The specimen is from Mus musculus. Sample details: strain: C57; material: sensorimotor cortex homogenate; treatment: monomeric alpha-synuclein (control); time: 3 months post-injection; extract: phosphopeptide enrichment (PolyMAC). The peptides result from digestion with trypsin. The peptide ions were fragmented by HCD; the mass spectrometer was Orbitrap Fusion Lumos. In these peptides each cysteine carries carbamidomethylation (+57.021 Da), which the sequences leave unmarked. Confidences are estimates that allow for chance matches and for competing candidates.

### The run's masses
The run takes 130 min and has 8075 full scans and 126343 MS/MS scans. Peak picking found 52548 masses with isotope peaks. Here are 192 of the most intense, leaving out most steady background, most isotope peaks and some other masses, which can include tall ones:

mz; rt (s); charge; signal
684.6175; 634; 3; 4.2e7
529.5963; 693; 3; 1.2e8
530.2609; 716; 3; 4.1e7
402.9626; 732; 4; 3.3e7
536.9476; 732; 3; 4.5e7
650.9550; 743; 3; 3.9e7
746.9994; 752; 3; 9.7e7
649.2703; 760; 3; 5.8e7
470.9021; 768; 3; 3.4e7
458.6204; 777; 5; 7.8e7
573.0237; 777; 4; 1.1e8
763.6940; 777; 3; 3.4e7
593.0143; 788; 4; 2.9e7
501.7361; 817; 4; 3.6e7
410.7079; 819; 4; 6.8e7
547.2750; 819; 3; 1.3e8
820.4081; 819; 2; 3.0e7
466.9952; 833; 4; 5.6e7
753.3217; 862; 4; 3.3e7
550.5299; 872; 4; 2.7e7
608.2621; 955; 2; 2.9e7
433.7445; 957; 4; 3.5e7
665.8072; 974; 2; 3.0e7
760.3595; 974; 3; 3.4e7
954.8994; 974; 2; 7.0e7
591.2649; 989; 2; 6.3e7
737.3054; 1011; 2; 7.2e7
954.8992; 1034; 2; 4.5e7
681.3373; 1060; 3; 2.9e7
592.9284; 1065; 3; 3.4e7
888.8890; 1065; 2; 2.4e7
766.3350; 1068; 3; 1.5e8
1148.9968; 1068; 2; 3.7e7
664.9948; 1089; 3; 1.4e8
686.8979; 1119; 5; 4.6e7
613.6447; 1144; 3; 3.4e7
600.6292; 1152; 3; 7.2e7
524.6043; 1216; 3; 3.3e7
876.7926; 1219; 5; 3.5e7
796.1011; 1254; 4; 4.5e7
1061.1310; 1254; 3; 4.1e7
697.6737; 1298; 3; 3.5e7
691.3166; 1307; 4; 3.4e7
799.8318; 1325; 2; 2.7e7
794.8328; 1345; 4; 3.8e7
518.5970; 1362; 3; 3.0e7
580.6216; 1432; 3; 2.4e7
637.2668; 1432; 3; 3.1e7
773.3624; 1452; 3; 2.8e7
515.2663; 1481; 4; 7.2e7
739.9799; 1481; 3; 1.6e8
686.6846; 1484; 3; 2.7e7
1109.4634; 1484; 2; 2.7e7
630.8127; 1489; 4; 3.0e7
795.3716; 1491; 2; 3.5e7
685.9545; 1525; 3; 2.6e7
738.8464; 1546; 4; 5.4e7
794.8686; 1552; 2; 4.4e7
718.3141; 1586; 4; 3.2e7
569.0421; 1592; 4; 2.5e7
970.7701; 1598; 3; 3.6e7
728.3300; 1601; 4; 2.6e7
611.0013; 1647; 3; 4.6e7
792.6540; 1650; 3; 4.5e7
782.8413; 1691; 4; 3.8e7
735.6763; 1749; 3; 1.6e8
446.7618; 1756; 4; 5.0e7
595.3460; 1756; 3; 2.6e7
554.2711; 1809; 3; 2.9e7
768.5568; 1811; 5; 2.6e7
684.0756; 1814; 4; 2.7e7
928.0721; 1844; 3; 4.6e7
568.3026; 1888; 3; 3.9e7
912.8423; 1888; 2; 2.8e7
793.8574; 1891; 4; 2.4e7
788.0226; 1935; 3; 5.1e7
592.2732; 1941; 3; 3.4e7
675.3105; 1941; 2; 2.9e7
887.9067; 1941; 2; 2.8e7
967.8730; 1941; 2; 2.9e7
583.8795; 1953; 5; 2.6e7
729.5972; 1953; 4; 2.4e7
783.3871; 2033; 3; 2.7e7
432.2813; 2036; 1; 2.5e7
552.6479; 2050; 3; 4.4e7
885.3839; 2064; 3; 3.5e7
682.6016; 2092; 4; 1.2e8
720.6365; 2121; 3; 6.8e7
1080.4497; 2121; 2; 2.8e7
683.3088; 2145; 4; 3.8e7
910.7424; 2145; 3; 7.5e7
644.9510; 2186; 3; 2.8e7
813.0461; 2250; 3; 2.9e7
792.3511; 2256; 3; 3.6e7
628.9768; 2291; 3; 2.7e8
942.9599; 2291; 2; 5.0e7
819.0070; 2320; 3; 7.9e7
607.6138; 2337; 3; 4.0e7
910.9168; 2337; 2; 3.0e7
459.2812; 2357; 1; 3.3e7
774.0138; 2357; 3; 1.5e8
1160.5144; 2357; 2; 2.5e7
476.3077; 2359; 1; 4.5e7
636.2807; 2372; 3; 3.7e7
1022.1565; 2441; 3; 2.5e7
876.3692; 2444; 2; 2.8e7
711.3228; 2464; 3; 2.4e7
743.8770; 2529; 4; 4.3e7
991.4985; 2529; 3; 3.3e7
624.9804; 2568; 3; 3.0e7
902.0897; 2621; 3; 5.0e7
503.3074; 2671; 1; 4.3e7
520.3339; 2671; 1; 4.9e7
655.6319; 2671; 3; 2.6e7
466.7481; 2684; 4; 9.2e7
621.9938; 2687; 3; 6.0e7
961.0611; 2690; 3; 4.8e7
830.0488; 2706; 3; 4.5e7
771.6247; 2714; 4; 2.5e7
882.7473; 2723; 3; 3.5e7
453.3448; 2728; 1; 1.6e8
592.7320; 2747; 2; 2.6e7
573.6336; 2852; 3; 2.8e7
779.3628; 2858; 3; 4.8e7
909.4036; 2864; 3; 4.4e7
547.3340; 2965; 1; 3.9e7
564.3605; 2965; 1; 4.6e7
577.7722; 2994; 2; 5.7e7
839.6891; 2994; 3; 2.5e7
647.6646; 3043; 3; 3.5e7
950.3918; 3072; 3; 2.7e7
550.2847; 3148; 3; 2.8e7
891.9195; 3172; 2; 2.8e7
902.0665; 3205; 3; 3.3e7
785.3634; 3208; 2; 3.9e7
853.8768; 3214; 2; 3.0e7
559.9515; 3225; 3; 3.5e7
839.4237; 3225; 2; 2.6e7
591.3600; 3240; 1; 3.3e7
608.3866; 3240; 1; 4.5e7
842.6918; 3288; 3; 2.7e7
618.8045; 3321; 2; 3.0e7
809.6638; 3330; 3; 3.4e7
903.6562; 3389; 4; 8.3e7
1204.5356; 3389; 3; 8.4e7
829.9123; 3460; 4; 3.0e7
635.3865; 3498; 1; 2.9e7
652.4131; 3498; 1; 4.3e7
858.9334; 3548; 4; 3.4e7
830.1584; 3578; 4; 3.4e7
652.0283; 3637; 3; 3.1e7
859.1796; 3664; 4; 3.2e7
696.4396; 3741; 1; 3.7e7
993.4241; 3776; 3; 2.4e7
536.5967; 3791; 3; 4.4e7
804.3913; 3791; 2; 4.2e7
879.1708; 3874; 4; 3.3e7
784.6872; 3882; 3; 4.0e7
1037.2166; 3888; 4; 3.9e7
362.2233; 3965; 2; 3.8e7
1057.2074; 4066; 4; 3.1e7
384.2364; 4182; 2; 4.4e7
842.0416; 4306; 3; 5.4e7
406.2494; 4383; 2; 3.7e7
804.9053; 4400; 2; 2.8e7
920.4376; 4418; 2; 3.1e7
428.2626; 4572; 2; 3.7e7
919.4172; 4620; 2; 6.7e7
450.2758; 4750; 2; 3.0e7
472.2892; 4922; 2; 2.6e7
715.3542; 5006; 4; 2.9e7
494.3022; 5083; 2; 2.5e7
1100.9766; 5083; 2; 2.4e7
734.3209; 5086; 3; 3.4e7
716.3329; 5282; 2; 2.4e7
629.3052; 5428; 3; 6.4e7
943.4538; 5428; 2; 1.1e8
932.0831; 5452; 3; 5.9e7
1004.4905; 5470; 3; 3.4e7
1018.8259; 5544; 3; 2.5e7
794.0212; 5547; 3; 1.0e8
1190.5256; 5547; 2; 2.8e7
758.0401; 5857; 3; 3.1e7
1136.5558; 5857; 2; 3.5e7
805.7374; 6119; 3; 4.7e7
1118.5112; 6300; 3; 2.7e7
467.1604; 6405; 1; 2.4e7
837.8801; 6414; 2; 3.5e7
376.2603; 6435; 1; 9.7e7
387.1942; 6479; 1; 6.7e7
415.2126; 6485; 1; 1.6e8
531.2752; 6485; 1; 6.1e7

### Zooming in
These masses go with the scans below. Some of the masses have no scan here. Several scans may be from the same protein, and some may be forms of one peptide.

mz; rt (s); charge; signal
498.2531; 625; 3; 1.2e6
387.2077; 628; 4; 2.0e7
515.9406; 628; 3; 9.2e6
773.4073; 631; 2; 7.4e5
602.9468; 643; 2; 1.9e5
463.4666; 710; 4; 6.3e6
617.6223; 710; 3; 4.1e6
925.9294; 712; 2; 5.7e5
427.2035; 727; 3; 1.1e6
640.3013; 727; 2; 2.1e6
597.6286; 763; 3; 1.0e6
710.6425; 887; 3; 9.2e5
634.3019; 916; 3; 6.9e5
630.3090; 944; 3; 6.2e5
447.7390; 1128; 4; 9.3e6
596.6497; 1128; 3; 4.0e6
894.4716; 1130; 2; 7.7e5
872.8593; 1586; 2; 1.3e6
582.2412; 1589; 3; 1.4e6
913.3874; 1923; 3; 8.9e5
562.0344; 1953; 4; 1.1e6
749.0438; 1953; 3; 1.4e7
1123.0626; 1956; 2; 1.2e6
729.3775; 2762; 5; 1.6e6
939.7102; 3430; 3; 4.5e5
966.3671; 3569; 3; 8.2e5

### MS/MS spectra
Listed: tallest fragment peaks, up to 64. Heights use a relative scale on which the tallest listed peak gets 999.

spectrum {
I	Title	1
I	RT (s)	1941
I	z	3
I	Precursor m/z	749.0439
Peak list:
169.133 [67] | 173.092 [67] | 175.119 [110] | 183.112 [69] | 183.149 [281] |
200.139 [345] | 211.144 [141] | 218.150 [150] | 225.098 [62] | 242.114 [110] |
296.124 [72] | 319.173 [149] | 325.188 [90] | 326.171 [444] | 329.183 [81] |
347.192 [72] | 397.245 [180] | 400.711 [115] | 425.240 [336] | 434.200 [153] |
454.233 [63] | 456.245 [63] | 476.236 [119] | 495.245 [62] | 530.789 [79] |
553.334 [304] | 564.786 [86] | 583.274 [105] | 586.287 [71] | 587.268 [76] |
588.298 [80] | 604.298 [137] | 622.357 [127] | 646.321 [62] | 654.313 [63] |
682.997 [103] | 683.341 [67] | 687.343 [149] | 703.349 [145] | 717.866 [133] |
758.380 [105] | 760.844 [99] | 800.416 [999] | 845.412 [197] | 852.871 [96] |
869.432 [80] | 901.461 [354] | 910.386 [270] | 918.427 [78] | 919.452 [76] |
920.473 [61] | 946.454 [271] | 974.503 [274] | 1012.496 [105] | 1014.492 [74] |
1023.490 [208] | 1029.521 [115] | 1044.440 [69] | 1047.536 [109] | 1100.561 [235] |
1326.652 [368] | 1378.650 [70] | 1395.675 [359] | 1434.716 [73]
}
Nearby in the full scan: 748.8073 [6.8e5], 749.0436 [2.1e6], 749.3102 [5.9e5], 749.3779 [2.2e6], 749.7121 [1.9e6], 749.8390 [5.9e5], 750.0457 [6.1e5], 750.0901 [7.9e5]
Fragment matches: y7 at 800.416, int. PLD at 326.171, y12 at 1326.652, y13-98 at 1395.675, y8 at 901.461, b2 at 200.139, int. PLDV at 425.240, int. PLDVK at 553.334, int. PL-28 at 183.149, y18-98(2+) at 974.503, y10 at 1100.561, y18(2+) at 1023.490, y2 at 218.150, int. PL at 211.144, y5 at 604.298, y4 at 476.236, y9 at 1029.521, y7(2+) at 400.711, int. PVQEE at 583.274, y9-17 at 1012.496, int. PVQ at 325.188, y3-18 at 329.183, y16-98(2+) at 869.432, y16(2+) at 918.427, y5-17 at 587.268, b18(2+) at 1014.492, y3 at 347.192, y5-18 at 586.287, b2-17 at 183.112, int. PVQEEA at 654.313, int. PVQE at 454.233
Possible identities: {"AKPLDVKS[+79.9663]PEAQTPVQEEAK": 0.99}
From: Neurofilament heavy polypeptide (Nefh, P19246)

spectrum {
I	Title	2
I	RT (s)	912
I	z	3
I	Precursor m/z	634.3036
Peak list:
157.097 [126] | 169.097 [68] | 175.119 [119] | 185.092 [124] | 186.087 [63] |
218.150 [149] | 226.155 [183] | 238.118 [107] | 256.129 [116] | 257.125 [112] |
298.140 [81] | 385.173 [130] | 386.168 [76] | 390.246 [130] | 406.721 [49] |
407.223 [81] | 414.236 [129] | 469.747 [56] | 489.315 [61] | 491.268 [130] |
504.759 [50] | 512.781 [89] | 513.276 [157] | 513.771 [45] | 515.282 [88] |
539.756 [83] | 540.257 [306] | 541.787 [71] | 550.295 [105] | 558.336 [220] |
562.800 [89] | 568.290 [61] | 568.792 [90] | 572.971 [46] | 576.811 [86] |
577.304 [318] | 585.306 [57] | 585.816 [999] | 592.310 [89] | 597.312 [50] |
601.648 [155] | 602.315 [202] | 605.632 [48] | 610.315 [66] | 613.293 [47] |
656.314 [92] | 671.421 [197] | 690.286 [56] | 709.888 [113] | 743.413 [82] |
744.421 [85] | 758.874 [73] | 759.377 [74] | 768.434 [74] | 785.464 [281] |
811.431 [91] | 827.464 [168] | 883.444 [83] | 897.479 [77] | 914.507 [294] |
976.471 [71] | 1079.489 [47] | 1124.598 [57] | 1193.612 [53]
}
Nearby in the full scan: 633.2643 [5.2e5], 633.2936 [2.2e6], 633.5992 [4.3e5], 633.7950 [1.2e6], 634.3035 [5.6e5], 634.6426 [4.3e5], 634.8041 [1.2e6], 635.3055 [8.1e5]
Fragment matches: y6 at 602.315, y8 at 827.464, p-98(3+) at 601.648, y2 at 218.150, b4 at 385.173, y8(2+) at 414.236, a2 at 157.097, b2 at 185.092, b3 at 256.129, y14-98(2+) at 709.888, b3-18 at 238.118, y11(2+) at 562.800, b6-18 at 592.310, y5 at 515.282, int. PAE at 298.140, y14(2+) isotope at 759.377, y14(2+) at 758.874, b10-98 at 976.471, b6 at 610.315, y11 at 1124.598, int. PAEPKS[+79.9663] at 690.286, y9-18(2+) at 469.747, y12-98 at 1193.612, y12-98(2+) at 597.312
Possible identities: {"SPAEPKS[+79.9663]PAEPKSPAEAK": 0.90}
From: Neurofilament heavy polypeptide (Nefh, P19246)

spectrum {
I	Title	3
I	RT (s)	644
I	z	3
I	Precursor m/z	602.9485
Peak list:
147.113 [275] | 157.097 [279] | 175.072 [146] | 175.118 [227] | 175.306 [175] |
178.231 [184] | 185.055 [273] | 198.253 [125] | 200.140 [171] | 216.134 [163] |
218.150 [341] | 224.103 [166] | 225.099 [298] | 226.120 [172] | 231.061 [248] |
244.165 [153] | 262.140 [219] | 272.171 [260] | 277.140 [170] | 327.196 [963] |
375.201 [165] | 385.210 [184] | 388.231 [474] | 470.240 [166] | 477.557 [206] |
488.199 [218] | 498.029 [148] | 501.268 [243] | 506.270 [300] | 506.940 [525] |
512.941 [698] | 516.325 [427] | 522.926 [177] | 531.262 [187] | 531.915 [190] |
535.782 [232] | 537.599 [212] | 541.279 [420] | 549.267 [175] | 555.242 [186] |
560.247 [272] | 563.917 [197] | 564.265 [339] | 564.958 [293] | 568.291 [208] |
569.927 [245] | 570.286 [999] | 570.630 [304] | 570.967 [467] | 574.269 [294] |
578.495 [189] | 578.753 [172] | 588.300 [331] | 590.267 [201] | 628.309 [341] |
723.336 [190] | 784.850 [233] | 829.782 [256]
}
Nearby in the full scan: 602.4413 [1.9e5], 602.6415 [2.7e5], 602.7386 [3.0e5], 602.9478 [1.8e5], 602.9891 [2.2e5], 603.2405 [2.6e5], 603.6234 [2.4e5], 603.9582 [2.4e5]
Fragment matches: p-98(3+) at 570.286, y2 at 218.150, y6 at 588.300, y1 at 147.113, y5 at 501.268, y11(2+) at 535.782, y8-18(2+) at 385.210, y2-18 at 200.140, b3-98 at 224.103
Possible identities: {"S[+79.9663]PGEAKSPGEAKSPGEAK": 0.80, "SPGEAKS[+79.9663]PGEAKSPGEAK": 0.05}
The site of the modification is ambiguous.
From: Neurofilament heavy polypeptide (Nefh, P19246)

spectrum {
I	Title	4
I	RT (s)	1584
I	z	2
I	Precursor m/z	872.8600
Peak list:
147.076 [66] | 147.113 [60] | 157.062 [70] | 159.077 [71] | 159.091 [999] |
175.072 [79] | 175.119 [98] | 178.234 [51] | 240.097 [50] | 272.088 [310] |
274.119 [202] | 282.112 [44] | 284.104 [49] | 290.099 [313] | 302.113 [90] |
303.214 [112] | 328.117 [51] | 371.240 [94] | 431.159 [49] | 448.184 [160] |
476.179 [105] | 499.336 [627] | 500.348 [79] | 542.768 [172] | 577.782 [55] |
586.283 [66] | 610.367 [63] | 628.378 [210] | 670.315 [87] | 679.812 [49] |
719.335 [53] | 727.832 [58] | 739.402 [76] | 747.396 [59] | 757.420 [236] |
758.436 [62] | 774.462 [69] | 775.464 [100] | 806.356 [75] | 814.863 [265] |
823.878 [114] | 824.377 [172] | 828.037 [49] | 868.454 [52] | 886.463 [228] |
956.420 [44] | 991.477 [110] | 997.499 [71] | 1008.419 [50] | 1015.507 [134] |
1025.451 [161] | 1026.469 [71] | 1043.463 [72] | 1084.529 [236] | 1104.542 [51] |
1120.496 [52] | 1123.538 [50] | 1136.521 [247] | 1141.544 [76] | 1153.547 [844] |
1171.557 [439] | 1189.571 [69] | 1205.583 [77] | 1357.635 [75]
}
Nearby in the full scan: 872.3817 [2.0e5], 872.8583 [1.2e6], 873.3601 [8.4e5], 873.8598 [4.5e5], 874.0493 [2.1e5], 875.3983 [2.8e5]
Fragment matches: Imm-W at 159.091, y4 at 499.336, y10-98 at 1171.557, b3 at 290.099, b3-18 at 272.088, y9-98 at 1084.529, y6 at 757.420, y7 at 886.463, y5 at 628.378, int. WS at 274.119, y9-98(2+) at 542.768, a4 at 448.184, y8 at 1015.507, y2 at 303.214, b4 at 476.179, int. DW at 302.113, b2 at 175.072, y11-98 at 1357.635, y8-18 at 997.499, b2-18 at 157.062, a2 at 147.076, y10-98(2+) at 586.283, y5-18 at 610.367, y1 at 147.113, y7-18 at 868.454
Possible identities: {"SSDWSS[+79.9663]EEEEPVRK": 0.99}
From: Atlastin-1 (Atl1, Q8BH66)

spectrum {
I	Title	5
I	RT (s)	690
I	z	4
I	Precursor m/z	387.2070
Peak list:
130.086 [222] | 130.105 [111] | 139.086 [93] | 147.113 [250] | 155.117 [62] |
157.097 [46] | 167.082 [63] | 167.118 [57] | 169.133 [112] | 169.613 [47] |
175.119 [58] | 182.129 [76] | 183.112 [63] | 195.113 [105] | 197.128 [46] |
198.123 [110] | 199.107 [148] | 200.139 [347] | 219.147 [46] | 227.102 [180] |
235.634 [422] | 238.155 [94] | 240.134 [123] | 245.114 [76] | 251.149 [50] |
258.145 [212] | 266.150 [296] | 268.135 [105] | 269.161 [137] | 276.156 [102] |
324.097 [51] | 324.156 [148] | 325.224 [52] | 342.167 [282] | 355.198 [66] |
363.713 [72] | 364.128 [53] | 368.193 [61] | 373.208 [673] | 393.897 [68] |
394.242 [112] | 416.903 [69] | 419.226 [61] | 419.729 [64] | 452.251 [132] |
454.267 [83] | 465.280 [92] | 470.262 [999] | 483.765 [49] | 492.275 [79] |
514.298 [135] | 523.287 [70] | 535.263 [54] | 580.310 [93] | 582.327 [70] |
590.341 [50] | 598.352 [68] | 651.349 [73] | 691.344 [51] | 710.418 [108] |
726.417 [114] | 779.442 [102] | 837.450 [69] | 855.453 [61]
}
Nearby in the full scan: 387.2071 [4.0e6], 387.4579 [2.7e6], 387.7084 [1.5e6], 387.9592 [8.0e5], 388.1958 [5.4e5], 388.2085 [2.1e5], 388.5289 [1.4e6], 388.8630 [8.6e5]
Fragment matches: y4 at 470.262, y3 at 373.208, y4(2+) at 235.634, b2 at 200.139, y1 at 147.113, y1-17 at 130.086, y2-18 at 258.145, int. PE at 227.102, int. PPE at 324.156, int. PE-28 at 199.107, b3-98 at 269.161, y4-18 at 452.251, y7 at 726.417, int. PV-28 at 169.133, int. AKPP at 394.242, int. PP at 195.113, b8-98 at 779.442, y2 at 276.156, b5-98 at 465.280, int. PVKE at 454.267, y9(2+) at 492.275, b2-18 at 182.129, y7(2+) at 363.713, int. PVKEGA at 582.327, y8-18 at 837.450, y11(3+) at 393.897, y5 at 598.352, y3-18 at 355.198, y8-18(2+) isotope at 419.729, b2-17 at 183.112, y8 at 855.453, y8-18(2+) at 419.226, int. PP-28 at 167.118, int. S[+79.9663]PV at 364.128, int. PVK at 325.224, b6 at 691.344, y11(2+) at 590.341, y9-17(2+) at 483.765, int. PV at 197.128
Possible identities: {"AKS[+79.9663]PVKEGAKPPEK": 0.99}
From: Neurofilament heavy polypeptide (Nefh, P19246)

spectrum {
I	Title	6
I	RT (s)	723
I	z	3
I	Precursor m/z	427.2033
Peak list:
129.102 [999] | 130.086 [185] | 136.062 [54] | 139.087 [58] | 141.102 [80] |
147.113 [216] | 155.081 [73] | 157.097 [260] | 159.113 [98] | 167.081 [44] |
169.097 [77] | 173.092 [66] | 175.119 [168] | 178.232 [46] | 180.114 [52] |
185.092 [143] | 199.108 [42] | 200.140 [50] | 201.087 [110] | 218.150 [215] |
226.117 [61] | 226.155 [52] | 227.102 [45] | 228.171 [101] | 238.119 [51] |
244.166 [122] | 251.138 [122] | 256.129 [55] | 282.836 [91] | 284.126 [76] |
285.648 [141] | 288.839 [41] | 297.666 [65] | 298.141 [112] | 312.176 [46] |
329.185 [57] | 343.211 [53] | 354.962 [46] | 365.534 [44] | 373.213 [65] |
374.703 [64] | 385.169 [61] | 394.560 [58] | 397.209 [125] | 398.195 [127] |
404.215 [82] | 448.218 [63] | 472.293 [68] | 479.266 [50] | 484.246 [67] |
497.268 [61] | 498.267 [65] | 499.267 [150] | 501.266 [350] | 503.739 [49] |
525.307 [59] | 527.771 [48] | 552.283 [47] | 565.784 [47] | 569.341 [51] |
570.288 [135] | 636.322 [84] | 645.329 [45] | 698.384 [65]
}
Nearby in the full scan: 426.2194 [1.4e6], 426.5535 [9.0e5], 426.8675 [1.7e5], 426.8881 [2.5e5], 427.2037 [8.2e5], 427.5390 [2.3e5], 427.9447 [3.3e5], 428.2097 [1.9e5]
Fragment matches: y1-18 at 129.102, y5 at 501.266, a2 at 157.097, y1 at 147.113, y2 at 218.150, y1-17 at 130.086, y10-98(2+) at 499.267, b2 at 185.092, y6-98(2+) at 285.648, y6-98 at 570.288, y11(3+) at 398.195, int. PAEV at 397.209, y5(2+) at 251.138, int. PAE at 298.141, y4 at 404.215, int. PGE at 284.126, b5 at 484.246, y7-98 at 698.384, b6-18(2+) at 297.666, y8(2+) at 448.218, b4 at 385.169, int. PAEVK at 525.307, y3-18 at 329.185, b3 at 256.129, b3-18 at 238.119, y2-18 at 200.140, y9-18(2+) at 503.739, b2-18 at 167.081
Possible identities: {"SPAEVKS[+79.9663]PGEAK": 0.99}
From: Neurofilament heavy polypeptide (Nefh, P19246)

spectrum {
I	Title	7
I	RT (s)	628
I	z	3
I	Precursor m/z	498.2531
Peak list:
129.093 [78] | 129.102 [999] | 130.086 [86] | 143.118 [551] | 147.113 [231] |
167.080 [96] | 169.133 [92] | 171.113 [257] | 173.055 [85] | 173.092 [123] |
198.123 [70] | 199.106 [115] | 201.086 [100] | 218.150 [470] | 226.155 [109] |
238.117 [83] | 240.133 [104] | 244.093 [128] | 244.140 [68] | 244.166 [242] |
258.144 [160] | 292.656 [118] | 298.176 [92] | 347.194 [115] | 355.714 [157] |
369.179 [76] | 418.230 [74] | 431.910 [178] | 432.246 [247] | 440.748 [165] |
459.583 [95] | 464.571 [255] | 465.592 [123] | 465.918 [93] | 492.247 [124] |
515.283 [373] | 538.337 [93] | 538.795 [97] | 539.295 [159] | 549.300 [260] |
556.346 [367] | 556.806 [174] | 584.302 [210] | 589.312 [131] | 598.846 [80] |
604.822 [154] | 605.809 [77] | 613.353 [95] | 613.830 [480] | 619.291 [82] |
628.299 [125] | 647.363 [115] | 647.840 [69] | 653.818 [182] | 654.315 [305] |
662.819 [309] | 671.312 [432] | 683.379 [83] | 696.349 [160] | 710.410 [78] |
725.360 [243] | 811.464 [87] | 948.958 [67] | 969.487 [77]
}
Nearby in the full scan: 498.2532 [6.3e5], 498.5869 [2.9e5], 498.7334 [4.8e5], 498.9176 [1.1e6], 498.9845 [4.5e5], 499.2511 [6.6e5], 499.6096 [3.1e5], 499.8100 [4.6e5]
Fragment matches: y1-18 at 129.102, y2 at 218.150, y5 at 515.283, y11-98(2+) at 549.300, a2 at 171.113, y13(3+) at 464.571, y1 at 147.113, y6-98 at 584.302, b9-98(2+) at 440.748, y13(2+) at 696.349, y5(2+) at 258.144, b12-98(2+) at 589.312, p-18(3+) at 492.247, p-98(3+) at 465.592, y6-98(2+) at 292.656, b2 at 199.106, y13-98(2+) at 647.363, y3 at 347.194, b3 at 298.176, b8 at 811.464, y1-17 at 130.086, b7 at 683.379, y10-98 at 969.487, int. PAEA at 369.179, y4 at 418.230
Possible identities: {"TPVKEGAKS[+79.9663]PAEAK": 0.99}
From: Neurofilament heavy polypeptide (Nefh, P19246)

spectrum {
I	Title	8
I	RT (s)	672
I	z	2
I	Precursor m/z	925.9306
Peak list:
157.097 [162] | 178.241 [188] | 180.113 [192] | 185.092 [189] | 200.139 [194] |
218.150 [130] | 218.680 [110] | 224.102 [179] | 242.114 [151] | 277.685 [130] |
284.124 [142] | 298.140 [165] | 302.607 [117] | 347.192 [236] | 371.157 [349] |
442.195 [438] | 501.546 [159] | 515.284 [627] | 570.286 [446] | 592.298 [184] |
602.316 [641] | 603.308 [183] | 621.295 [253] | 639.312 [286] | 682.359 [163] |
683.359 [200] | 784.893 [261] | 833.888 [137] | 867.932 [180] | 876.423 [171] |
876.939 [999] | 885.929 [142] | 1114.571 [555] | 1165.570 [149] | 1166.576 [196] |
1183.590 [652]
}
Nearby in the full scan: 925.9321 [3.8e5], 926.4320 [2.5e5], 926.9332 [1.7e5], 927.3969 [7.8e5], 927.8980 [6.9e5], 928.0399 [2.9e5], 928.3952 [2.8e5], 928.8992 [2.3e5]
Fragment matches: p-98(2+) at 876.939, y12-98 at 1183.590, y6 at 602.316, y5 at 515.284, y11 at 1114.571, b6 at 570.286, b5 at 442.195, b4 at 371.157, b7-98 at 639.312, y16-98(2+) at 784.893, y3 at 347.192, y2-18 at 200.139, b2 at 185.092, y12-98(2+) at 592.298, b3-18 at 224.102, int. PAE at 298.140, a2 at 157.097, b3 at 242.114, int. PGE at 284.124, y16(2+) at 833.888, y2 at 218.150
Possible identities: {"SPGEAKS[+79.9663]PSEAKSPAEAK": 0.99}
From: Neurofilament heavy polypeptide (Nefh, P19246)

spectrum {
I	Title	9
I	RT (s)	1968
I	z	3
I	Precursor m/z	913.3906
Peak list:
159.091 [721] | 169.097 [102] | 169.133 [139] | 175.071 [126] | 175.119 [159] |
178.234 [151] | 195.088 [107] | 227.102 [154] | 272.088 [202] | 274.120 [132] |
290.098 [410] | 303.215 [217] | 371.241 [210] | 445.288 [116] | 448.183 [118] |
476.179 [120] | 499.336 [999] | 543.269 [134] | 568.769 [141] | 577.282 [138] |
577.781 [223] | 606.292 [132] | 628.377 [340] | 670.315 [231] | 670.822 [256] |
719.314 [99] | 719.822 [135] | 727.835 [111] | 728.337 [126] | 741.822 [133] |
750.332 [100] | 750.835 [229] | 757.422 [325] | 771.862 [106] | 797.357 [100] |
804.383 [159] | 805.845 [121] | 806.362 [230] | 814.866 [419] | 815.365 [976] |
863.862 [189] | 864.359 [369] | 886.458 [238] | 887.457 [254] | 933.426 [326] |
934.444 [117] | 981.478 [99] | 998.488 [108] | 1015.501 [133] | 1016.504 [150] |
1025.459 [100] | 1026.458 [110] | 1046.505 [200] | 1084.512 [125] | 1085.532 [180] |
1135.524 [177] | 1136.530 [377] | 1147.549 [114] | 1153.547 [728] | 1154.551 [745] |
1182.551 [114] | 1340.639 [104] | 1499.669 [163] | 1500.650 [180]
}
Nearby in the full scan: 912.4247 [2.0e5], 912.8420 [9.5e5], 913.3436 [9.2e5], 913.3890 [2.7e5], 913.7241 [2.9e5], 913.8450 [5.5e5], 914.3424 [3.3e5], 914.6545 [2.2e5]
Fragment matches: y4 at 499.336, Imm-W at 159.091, int. SSD at 290.098, y5 at 628.377, y6 at 757.422, y7 isotope at 887.457, y7 at 886.458, y2 at 303.215, int. SSD-18 at 272.088, y20(2+) at 1135.524, y8 isotope at 1016.504, y9-17(2+) at 543.269, y8 at 1015.501, y9-18 at 1084.512, int. SSDW at 476.179, y8-17 at 998.488
Possible identities: {"NS[+79.9663]WGGFSEKSSDWSSEEEEPVRK at M+1": 0.60, "NSWGGFSEKSSDWSS[+79.9663]EEEEPVRK at M+1": 0.15}
The site of the modification is ambiguous.
From: Atlastin-1 (Atl1, Q8BH66), if the peptide is right

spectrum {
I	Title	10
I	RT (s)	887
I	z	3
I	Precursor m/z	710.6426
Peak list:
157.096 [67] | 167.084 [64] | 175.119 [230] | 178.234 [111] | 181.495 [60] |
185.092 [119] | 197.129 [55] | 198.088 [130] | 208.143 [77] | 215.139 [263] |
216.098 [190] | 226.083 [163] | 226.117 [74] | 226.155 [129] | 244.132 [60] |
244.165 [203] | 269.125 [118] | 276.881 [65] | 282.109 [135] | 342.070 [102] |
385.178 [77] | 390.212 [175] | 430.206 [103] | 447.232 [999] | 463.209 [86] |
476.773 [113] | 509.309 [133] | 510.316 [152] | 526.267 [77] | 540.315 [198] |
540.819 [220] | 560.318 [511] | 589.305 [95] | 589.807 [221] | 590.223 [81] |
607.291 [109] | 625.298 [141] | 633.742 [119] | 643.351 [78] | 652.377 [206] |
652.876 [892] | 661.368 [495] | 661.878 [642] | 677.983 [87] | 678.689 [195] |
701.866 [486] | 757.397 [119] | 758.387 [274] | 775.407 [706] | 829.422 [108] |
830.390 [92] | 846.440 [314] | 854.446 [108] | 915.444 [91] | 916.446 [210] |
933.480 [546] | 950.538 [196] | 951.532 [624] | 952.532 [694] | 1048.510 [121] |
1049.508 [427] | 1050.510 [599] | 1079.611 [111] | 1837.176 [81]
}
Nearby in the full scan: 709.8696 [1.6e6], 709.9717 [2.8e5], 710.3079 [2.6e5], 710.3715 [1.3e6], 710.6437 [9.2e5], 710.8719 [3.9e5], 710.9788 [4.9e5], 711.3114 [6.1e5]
Fragment matches: y5 at 447.232, y8 at 775.407, y10 at 933.480, y6 at 560.318, y7 at 661.368, y9 at 846.440, y8-17 at 758.387, y1 at 175.119, y10-17 at 916.446, int. AGS at 216.098, y4 at 390.212, int. AGS-18 at 198.088, b12-18(2+) at 633.742, y8-18 at 757.397, y9-17 at 829.422, y5-17 at 430.206, b3 at 342.070, p-98(3+) at 677.983, b11-18(2+) at 590.223, y7-18 at 643.351
Possible identities: {"SSS[+79.9663]PDKNEGSQSANTIGAGSR": 0.55, "SS[+79.9663]SPDKNEGSQSANTIGAGSR": 0.20, "S[+79.9663]SSPDKNEGSQSANTIGAGSR": 0.15}
The site of the modification is ambiguous.
From: CLIP associating protein 2 (Clasp2, Q08EB5)

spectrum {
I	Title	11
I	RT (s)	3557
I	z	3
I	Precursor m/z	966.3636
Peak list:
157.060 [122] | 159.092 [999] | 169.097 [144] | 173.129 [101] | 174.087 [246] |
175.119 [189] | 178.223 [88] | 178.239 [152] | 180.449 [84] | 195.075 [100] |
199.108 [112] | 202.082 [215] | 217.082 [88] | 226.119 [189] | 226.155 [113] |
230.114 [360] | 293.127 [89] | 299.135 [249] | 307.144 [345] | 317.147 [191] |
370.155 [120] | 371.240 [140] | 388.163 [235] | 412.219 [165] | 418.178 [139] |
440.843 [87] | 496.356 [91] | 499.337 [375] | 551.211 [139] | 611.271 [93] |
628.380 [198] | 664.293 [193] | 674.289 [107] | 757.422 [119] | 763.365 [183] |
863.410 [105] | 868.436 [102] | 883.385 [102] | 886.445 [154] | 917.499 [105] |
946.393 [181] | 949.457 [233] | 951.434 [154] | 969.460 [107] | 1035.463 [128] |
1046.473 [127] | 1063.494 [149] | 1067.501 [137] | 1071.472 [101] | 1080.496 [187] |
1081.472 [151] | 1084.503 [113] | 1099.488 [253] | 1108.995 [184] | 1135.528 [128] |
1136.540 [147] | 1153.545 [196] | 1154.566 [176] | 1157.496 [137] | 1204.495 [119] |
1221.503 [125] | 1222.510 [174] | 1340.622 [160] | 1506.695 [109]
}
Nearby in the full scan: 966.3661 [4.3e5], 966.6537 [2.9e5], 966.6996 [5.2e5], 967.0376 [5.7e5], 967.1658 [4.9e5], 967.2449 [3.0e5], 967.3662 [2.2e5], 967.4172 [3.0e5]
Fragment matches: Imm-W at 159.092, y4 at 499.337, a2 at 174.087, b3 at 388.163, b2 at 202.082, y5 at 628.380, b3-18 at 370.155, y6 at 757.422
Possible identities: {"NSWGGFSEKSS[+79.9663]DWS[+79.9663]S[+79.9663]EEEEPVRK": 0.15, "NSWGGFSEKS[+79.9663]SDWS[+79.9663]S[+79.9663]EEEEPVRK": 0.10, "NSWGGFSEKS[+79.9663]S[+79.9663]DWSS[+79.9663]EEEEPVRK": 0.10, "NSWGGFS[+79.9663]EKSSDWS[+79.9663]S[+79.9663]EEEEPVRK": 0.10}
The site of the modification is ambiguous.
From: Atlastin-1 (Atl1, Q8BH66), if the peptide is right

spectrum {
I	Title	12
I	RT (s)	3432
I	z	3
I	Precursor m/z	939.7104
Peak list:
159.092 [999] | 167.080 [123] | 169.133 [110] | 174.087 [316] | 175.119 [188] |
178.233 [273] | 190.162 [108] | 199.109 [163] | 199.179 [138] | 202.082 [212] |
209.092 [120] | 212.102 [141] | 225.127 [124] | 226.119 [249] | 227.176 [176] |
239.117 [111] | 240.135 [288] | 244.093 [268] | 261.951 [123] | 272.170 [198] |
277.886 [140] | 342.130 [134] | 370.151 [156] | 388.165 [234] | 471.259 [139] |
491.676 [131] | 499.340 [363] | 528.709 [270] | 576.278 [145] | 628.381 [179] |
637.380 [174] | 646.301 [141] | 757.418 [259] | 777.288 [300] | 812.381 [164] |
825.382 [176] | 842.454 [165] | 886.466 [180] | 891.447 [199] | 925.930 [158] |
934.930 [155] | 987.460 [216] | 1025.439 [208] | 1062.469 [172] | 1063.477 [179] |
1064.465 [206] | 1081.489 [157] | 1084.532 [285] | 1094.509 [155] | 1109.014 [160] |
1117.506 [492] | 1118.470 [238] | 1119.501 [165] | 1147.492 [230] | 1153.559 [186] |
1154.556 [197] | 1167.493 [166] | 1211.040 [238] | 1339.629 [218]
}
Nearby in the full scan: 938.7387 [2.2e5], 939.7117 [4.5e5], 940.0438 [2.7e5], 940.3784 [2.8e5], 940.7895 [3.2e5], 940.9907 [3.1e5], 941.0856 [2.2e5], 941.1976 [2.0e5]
Fragment matches: Imm-W at 159.092, y4 at 499.340, a2 at 174.087, y9-98 at 1084.532, y6 at 757.418, b3 at 388.165, b2 at 202.082, y7 at 886.466, y5 at 628.381, b10-18 isotope at 1063.477, b10-18 at 1062.469, b11 at 1167.493, b3-18 at 370.151
Possible identities: {"NSWGGFSEKSSDWS[+79.9663]S[+79.9663]EEEEPVRK": 0.30, "NSWGGFSEKSS[+79.9663]DWSS[+79.9663]EEEEPVRK": 0.15, "NSWGGFSEKS[+79.9663]SDWSS[+79.9663]EEEEPVRK": 0.10, "NSWGGFS[+79.9663]EKSSDWSS[+79.9663]EEEEPVRK": 0.10}
The site of the modification is ambiguous.
From: Atlastin-1 (Atl1, Q8BH66), if the peptide is right

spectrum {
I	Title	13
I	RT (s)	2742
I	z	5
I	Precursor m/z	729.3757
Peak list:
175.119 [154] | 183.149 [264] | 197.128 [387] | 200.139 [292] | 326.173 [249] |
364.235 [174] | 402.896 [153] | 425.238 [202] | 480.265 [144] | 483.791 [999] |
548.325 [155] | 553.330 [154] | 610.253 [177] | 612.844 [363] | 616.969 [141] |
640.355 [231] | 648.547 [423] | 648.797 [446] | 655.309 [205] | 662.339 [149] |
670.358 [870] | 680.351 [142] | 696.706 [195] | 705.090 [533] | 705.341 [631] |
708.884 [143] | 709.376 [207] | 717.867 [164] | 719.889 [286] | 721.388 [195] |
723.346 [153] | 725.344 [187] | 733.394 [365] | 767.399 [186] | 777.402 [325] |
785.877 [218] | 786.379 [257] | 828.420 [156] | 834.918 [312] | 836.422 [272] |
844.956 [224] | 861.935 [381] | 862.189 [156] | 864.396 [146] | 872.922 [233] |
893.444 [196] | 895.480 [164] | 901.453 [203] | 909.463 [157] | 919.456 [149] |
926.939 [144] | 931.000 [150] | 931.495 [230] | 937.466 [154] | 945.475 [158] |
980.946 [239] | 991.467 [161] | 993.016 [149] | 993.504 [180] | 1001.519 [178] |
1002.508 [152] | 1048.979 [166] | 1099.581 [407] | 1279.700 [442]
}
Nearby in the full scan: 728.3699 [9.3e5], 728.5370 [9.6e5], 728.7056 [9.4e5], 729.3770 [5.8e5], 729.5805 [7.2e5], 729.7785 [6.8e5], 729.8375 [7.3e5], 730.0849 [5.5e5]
Fragment matches: y8(2+) at 483.791, y11 at 1279.700, y19(2+) at 1099.581, b4-17(2+) at 197.128, y19(3+) at 733.394, b2 at 200.139, int. PLD at 326.173, y11(2+) at 640.355, b8-18 at 901.453, int. PLDV at 425.238, y17(2+) at 1001.519, int. PLDVK at 553.330, b13(2+) at 723.346, y17-17(2+) at 993.016, b8 at 919.456, y12(2+) at 708.884
Possible identities: {"AKPLDVKS[+79.9663]PEAQTPVQEEAKHPTDIRPPEQVK": 0.55}
From: Neurofilament heavy polypeptide (Nefh, P19246), if the peptide is right

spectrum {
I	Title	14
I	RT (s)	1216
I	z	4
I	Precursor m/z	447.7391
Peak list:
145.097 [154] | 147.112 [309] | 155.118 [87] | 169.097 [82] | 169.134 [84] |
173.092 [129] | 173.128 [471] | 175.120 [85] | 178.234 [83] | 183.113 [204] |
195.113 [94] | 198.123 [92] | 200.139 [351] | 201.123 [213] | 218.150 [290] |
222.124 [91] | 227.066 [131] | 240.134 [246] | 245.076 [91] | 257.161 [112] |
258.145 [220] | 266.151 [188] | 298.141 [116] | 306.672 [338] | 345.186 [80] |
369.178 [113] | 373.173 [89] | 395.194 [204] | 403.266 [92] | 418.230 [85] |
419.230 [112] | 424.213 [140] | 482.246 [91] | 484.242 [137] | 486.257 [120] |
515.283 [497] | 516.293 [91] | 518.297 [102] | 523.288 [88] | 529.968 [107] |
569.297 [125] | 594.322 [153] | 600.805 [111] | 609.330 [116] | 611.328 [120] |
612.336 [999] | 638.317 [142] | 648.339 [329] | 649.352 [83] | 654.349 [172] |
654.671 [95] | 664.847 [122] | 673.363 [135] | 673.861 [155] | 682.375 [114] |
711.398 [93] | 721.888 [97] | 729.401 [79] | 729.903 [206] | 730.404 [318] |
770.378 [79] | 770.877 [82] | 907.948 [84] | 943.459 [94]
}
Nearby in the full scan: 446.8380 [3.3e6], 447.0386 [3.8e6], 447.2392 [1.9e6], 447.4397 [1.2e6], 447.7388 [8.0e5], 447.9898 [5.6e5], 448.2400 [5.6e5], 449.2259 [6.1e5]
Fragment matches: y6 at 612.336, y5 at 515.283, b2 at 200.139, y6(2+) at 306.672, y1 at 147.112, y2 at 218.150, y5(2+) at 258.145, y2-17 at 201.123, b2-17 at 183.113, int. PPAE at 395.194, int. PPA at 266.151, y6-18 at 594.322, int. PVKED at 569.297, int. KEDI at 486.257, int. PAE at 298.141, int. PVKEDI at 682.375, int. PAEA at 369.178, b8-98(2+) at 419.230, y13(2+) at 711.398, int. KED at 373.173, y4 at 418.230
Possible identities: {"AKS[+79.9663]PVKEDIKPPAEAK": 0.99}
From: Neurofilament heavy polypeptide (Nefh, P19246)

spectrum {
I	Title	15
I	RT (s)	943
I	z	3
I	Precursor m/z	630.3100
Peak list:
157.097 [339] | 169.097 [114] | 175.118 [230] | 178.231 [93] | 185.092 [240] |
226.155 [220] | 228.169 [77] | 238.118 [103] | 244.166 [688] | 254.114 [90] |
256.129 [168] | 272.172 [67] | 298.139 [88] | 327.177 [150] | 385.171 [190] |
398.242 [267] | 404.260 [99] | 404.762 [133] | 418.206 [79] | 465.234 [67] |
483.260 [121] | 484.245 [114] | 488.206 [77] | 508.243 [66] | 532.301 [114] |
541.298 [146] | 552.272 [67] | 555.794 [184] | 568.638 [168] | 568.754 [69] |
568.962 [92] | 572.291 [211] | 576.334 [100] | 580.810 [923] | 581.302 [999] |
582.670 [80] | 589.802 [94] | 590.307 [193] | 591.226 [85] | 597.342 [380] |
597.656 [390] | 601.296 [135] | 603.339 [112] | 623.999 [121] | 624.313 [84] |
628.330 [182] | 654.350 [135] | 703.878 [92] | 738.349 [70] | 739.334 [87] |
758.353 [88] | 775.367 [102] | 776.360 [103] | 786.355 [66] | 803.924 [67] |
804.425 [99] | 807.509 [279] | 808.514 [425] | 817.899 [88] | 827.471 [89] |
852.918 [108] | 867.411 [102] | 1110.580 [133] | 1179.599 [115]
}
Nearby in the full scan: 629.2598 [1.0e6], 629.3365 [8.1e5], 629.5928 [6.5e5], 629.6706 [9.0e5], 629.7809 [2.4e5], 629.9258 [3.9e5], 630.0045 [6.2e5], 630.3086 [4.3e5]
Relative to scan 6, this peptide measures about 609.32 Da heavier. The peaks in common include scan 6's b2, b3, b4 and b5. Shifted by that mass, divided by the ion's charge: scan 6's y2 to 827.471 (y8 here), y5 to 1110.580 (y11 here), y5(2+) to 555.794 (y11(2+) here), y11(3+) to 601.296 (y17(3+) here).
Fragment matches: y2 at 244.166, a2 at 157.097, b2 at 185.092, y2-18 at 226.155, y12-98(2+) at 590.307, b4 at 385.171, y11(2+) at 555.794, y6 at 628.330, b3 at 256.129, y5 at 541.298, y17(3+) at 601.296, y13-98(2+) at 654.350, y11 at 1110.580, int. PGEAK at 483.260, y12-98 at 1179.599, b5 at 484.245, y16(2+) at 852.918, b3-18 at 238.118, y16-98(2+) isotope at 804.425, y8 at 827.471, int. PAE at 298.139, y16-98(2+) at 803.924
Possible identities: {"SPAEVKS[+79.9663]PGEAKSPAEPK": 0.99}
From: Neurofilament heavy polypeptide (Nefh, P19246)

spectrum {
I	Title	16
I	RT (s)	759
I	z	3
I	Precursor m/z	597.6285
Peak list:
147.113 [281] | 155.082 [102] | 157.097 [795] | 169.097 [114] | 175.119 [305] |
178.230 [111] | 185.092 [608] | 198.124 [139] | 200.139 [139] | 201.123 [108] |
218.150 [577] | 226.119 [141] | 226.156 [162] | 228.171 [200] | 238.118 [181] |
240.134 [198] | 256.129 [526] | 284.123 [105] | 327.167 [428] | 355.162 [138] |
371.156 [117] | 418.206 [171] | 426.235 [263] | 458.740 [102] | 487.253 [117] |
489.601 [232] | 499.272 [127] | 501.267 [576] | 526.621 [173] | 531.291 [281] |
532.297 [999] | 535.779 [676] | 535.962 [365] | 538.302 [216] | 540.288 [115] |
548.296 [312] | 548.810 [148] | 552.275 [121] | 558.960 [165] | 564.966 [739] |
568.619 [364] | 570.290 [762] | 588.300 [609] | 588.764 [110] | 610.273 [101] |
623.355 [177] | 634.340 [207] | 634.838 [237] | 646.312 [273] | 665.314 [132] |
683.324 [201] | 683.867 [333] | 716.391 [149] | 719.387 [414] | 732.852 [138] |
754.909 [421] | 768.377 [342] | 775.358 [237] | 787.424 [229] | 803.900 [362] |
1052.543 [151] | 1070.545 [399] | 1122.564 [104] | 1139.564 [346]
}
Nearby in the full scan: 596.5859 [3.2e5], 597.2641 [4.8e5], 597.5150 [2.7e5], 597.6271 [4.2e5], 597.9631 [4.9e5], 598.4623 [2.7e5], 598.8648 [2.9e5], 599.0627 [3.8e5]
Fragment matches: a2 at 157.097, y6-18 at 570.290, p-98(3+) at 564.966, y11(2+) at 535.779, y6 at 588.300, b2 at 185.092, y2 at 218.150, y5 at 501.267, b3 at 256.129, b4 at 327.167, y16-98(2+) at 754.909, y15-98(2+) at 719.387, y11 at 1070.545, y17(3+) at 568.619, y16(2+) at 803.900, y12-98 at 1139.564, y15(2+) at 768.377, y14-98(2+) at 683.867, y1 at 147.113, b5 at 426.235, y13-98(2+) isotope at 634.838, y8 at 787.424, y13-98(2+) at 634.340, y13(2+) at 683.324, int. VK at 228.171, int. PAA at 240.134, b3-18 at 238.118, b7-98 at 623.355, y11-18 at 1052.543, y7 at 716.391, y2-18 at 200.139, int. PGEA at 355.162, y14(2+) at 732.852, int. SPGE at 371.156, y10(2+) at 487.253, int. PA at 169.097, y2-17 at 201.123, int. PGE at 284.123, int. PG at 155.082, y9(2+) at 458.740, y12-18(2+) at 610.273
Possible identities: {"SPAAVKS[+79.9663]PGEAKSPGEAK": 0.99}
From: Neurofilament heavy polypeptide (Nefh, P19246)

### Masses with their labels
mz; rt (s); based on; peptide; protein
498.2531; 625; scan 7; TPVKEGAKS[+79.9663]PAEAK; Nefh
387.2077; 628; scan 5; AKS[+79.9663]PVKEGAKPPEK; Nefh
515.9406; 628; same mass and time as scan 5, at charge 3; AKS[+79.9663]PVKEGAKPPEK; Nefh
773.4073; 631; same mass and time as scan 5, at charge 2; AKS[+79.9663]PVKEGAKPPEK; Nefh
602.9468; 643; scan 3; S[+79.9663]PGEAKSPGEAKSPGEAK (site uncertain); Nefh
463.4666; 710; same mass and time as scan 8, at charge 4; SPGEAKS[+79.9663]PSEAKSPAEAK; Nefh
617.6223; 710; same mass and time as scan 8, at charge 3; SPGEAKS[+79.9663]PSEAKSPAEAK; Nefh
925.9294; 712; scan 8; SPGEAKS[+79.9663]PSEAKSPAEAK; Nefh
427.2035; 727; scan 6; SPAEVKS[+79.9663]PGEAK; Nefh
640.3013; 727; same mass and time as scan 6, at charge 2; SPAEVKS[+79.9663]PGEAK; Nefh
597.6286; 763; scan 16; SPAAVKS[+79.9663]PGEAKSPGEAK; Nefh
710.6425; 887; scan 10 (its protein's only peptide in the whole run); SSS[+79.9663]PDKNEGSQSANTIGAGSR (site uncertain); Clasp2 (rests on one peptide)
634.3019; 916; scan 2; SPAEPKS[+79.9663]PAEPKSPAEAK; Nefh
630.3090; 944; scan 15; SPAEVKS[+79.9663]PGEAKSPAEPK; Nefh
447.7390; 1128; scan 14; AKS[+79.9663]PVKEDIKPPAEAK; Nefh
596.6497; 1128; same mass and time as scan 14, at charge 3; AKS[+79.9663]PVKEDIKPPAEAK; Nefh
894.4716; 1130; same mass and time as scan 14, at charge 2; AKS[+79.9663]PVKEDIKPPAEAK; Nefh
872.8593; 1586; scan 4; SSDWSS[+79.9663]EEEEPVRK; Atl1
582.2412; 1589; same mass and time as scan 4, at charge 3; SSDWSS[+79.9663]EEEEPVRK; Atl1
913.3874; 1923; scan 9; NS[+79.9663]WGGFSEKSSDWSSEEEEPVRK at M+1 (uncertain); Atl1, if the peptide is right
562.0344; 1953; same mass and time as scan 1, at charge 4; AKPLDVKS[+79.9663]PEAQTPVQEEAK; Nefh
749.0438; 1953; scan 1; AKPLDVKS[+79.9663]PEAQTPVQEEAK; Nefh
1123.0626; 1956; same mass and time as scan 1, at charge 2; AKPLDVKS[+79.9663]PEAQTPVQEEAK; Nefh
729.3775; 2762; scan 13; AKPLDVKS[+79.9663]PEAQTPVQEEAKHPTDIRPPEQVK (uncertain); Nefh, if the peptide is right
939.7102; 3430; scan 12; NSWGGFSEKSSDWS[+79.9663]S[+79.9663]EEEEPVRK (only a guess); Atl1, if the peptide is right
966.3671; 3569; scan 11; NSWGGFSEKSS[+79.9663]DWS[+79.9663]S[+79.9663]EEEEPVRK (only a guess); Atl1, if the peptide is right

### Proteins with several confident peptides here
- Scans 1, 2, 3, 5, 6, 7, 8, 14, 15 and 16: 10 peptides of Neurofilament heavy polypeptide (Nefh, P19246). These scans cover residues 541-576, 589-606, 673-690, 733-750, 775-788, 793-808 and 813-846 of its 1090 residues. Scan 13 may belong here too.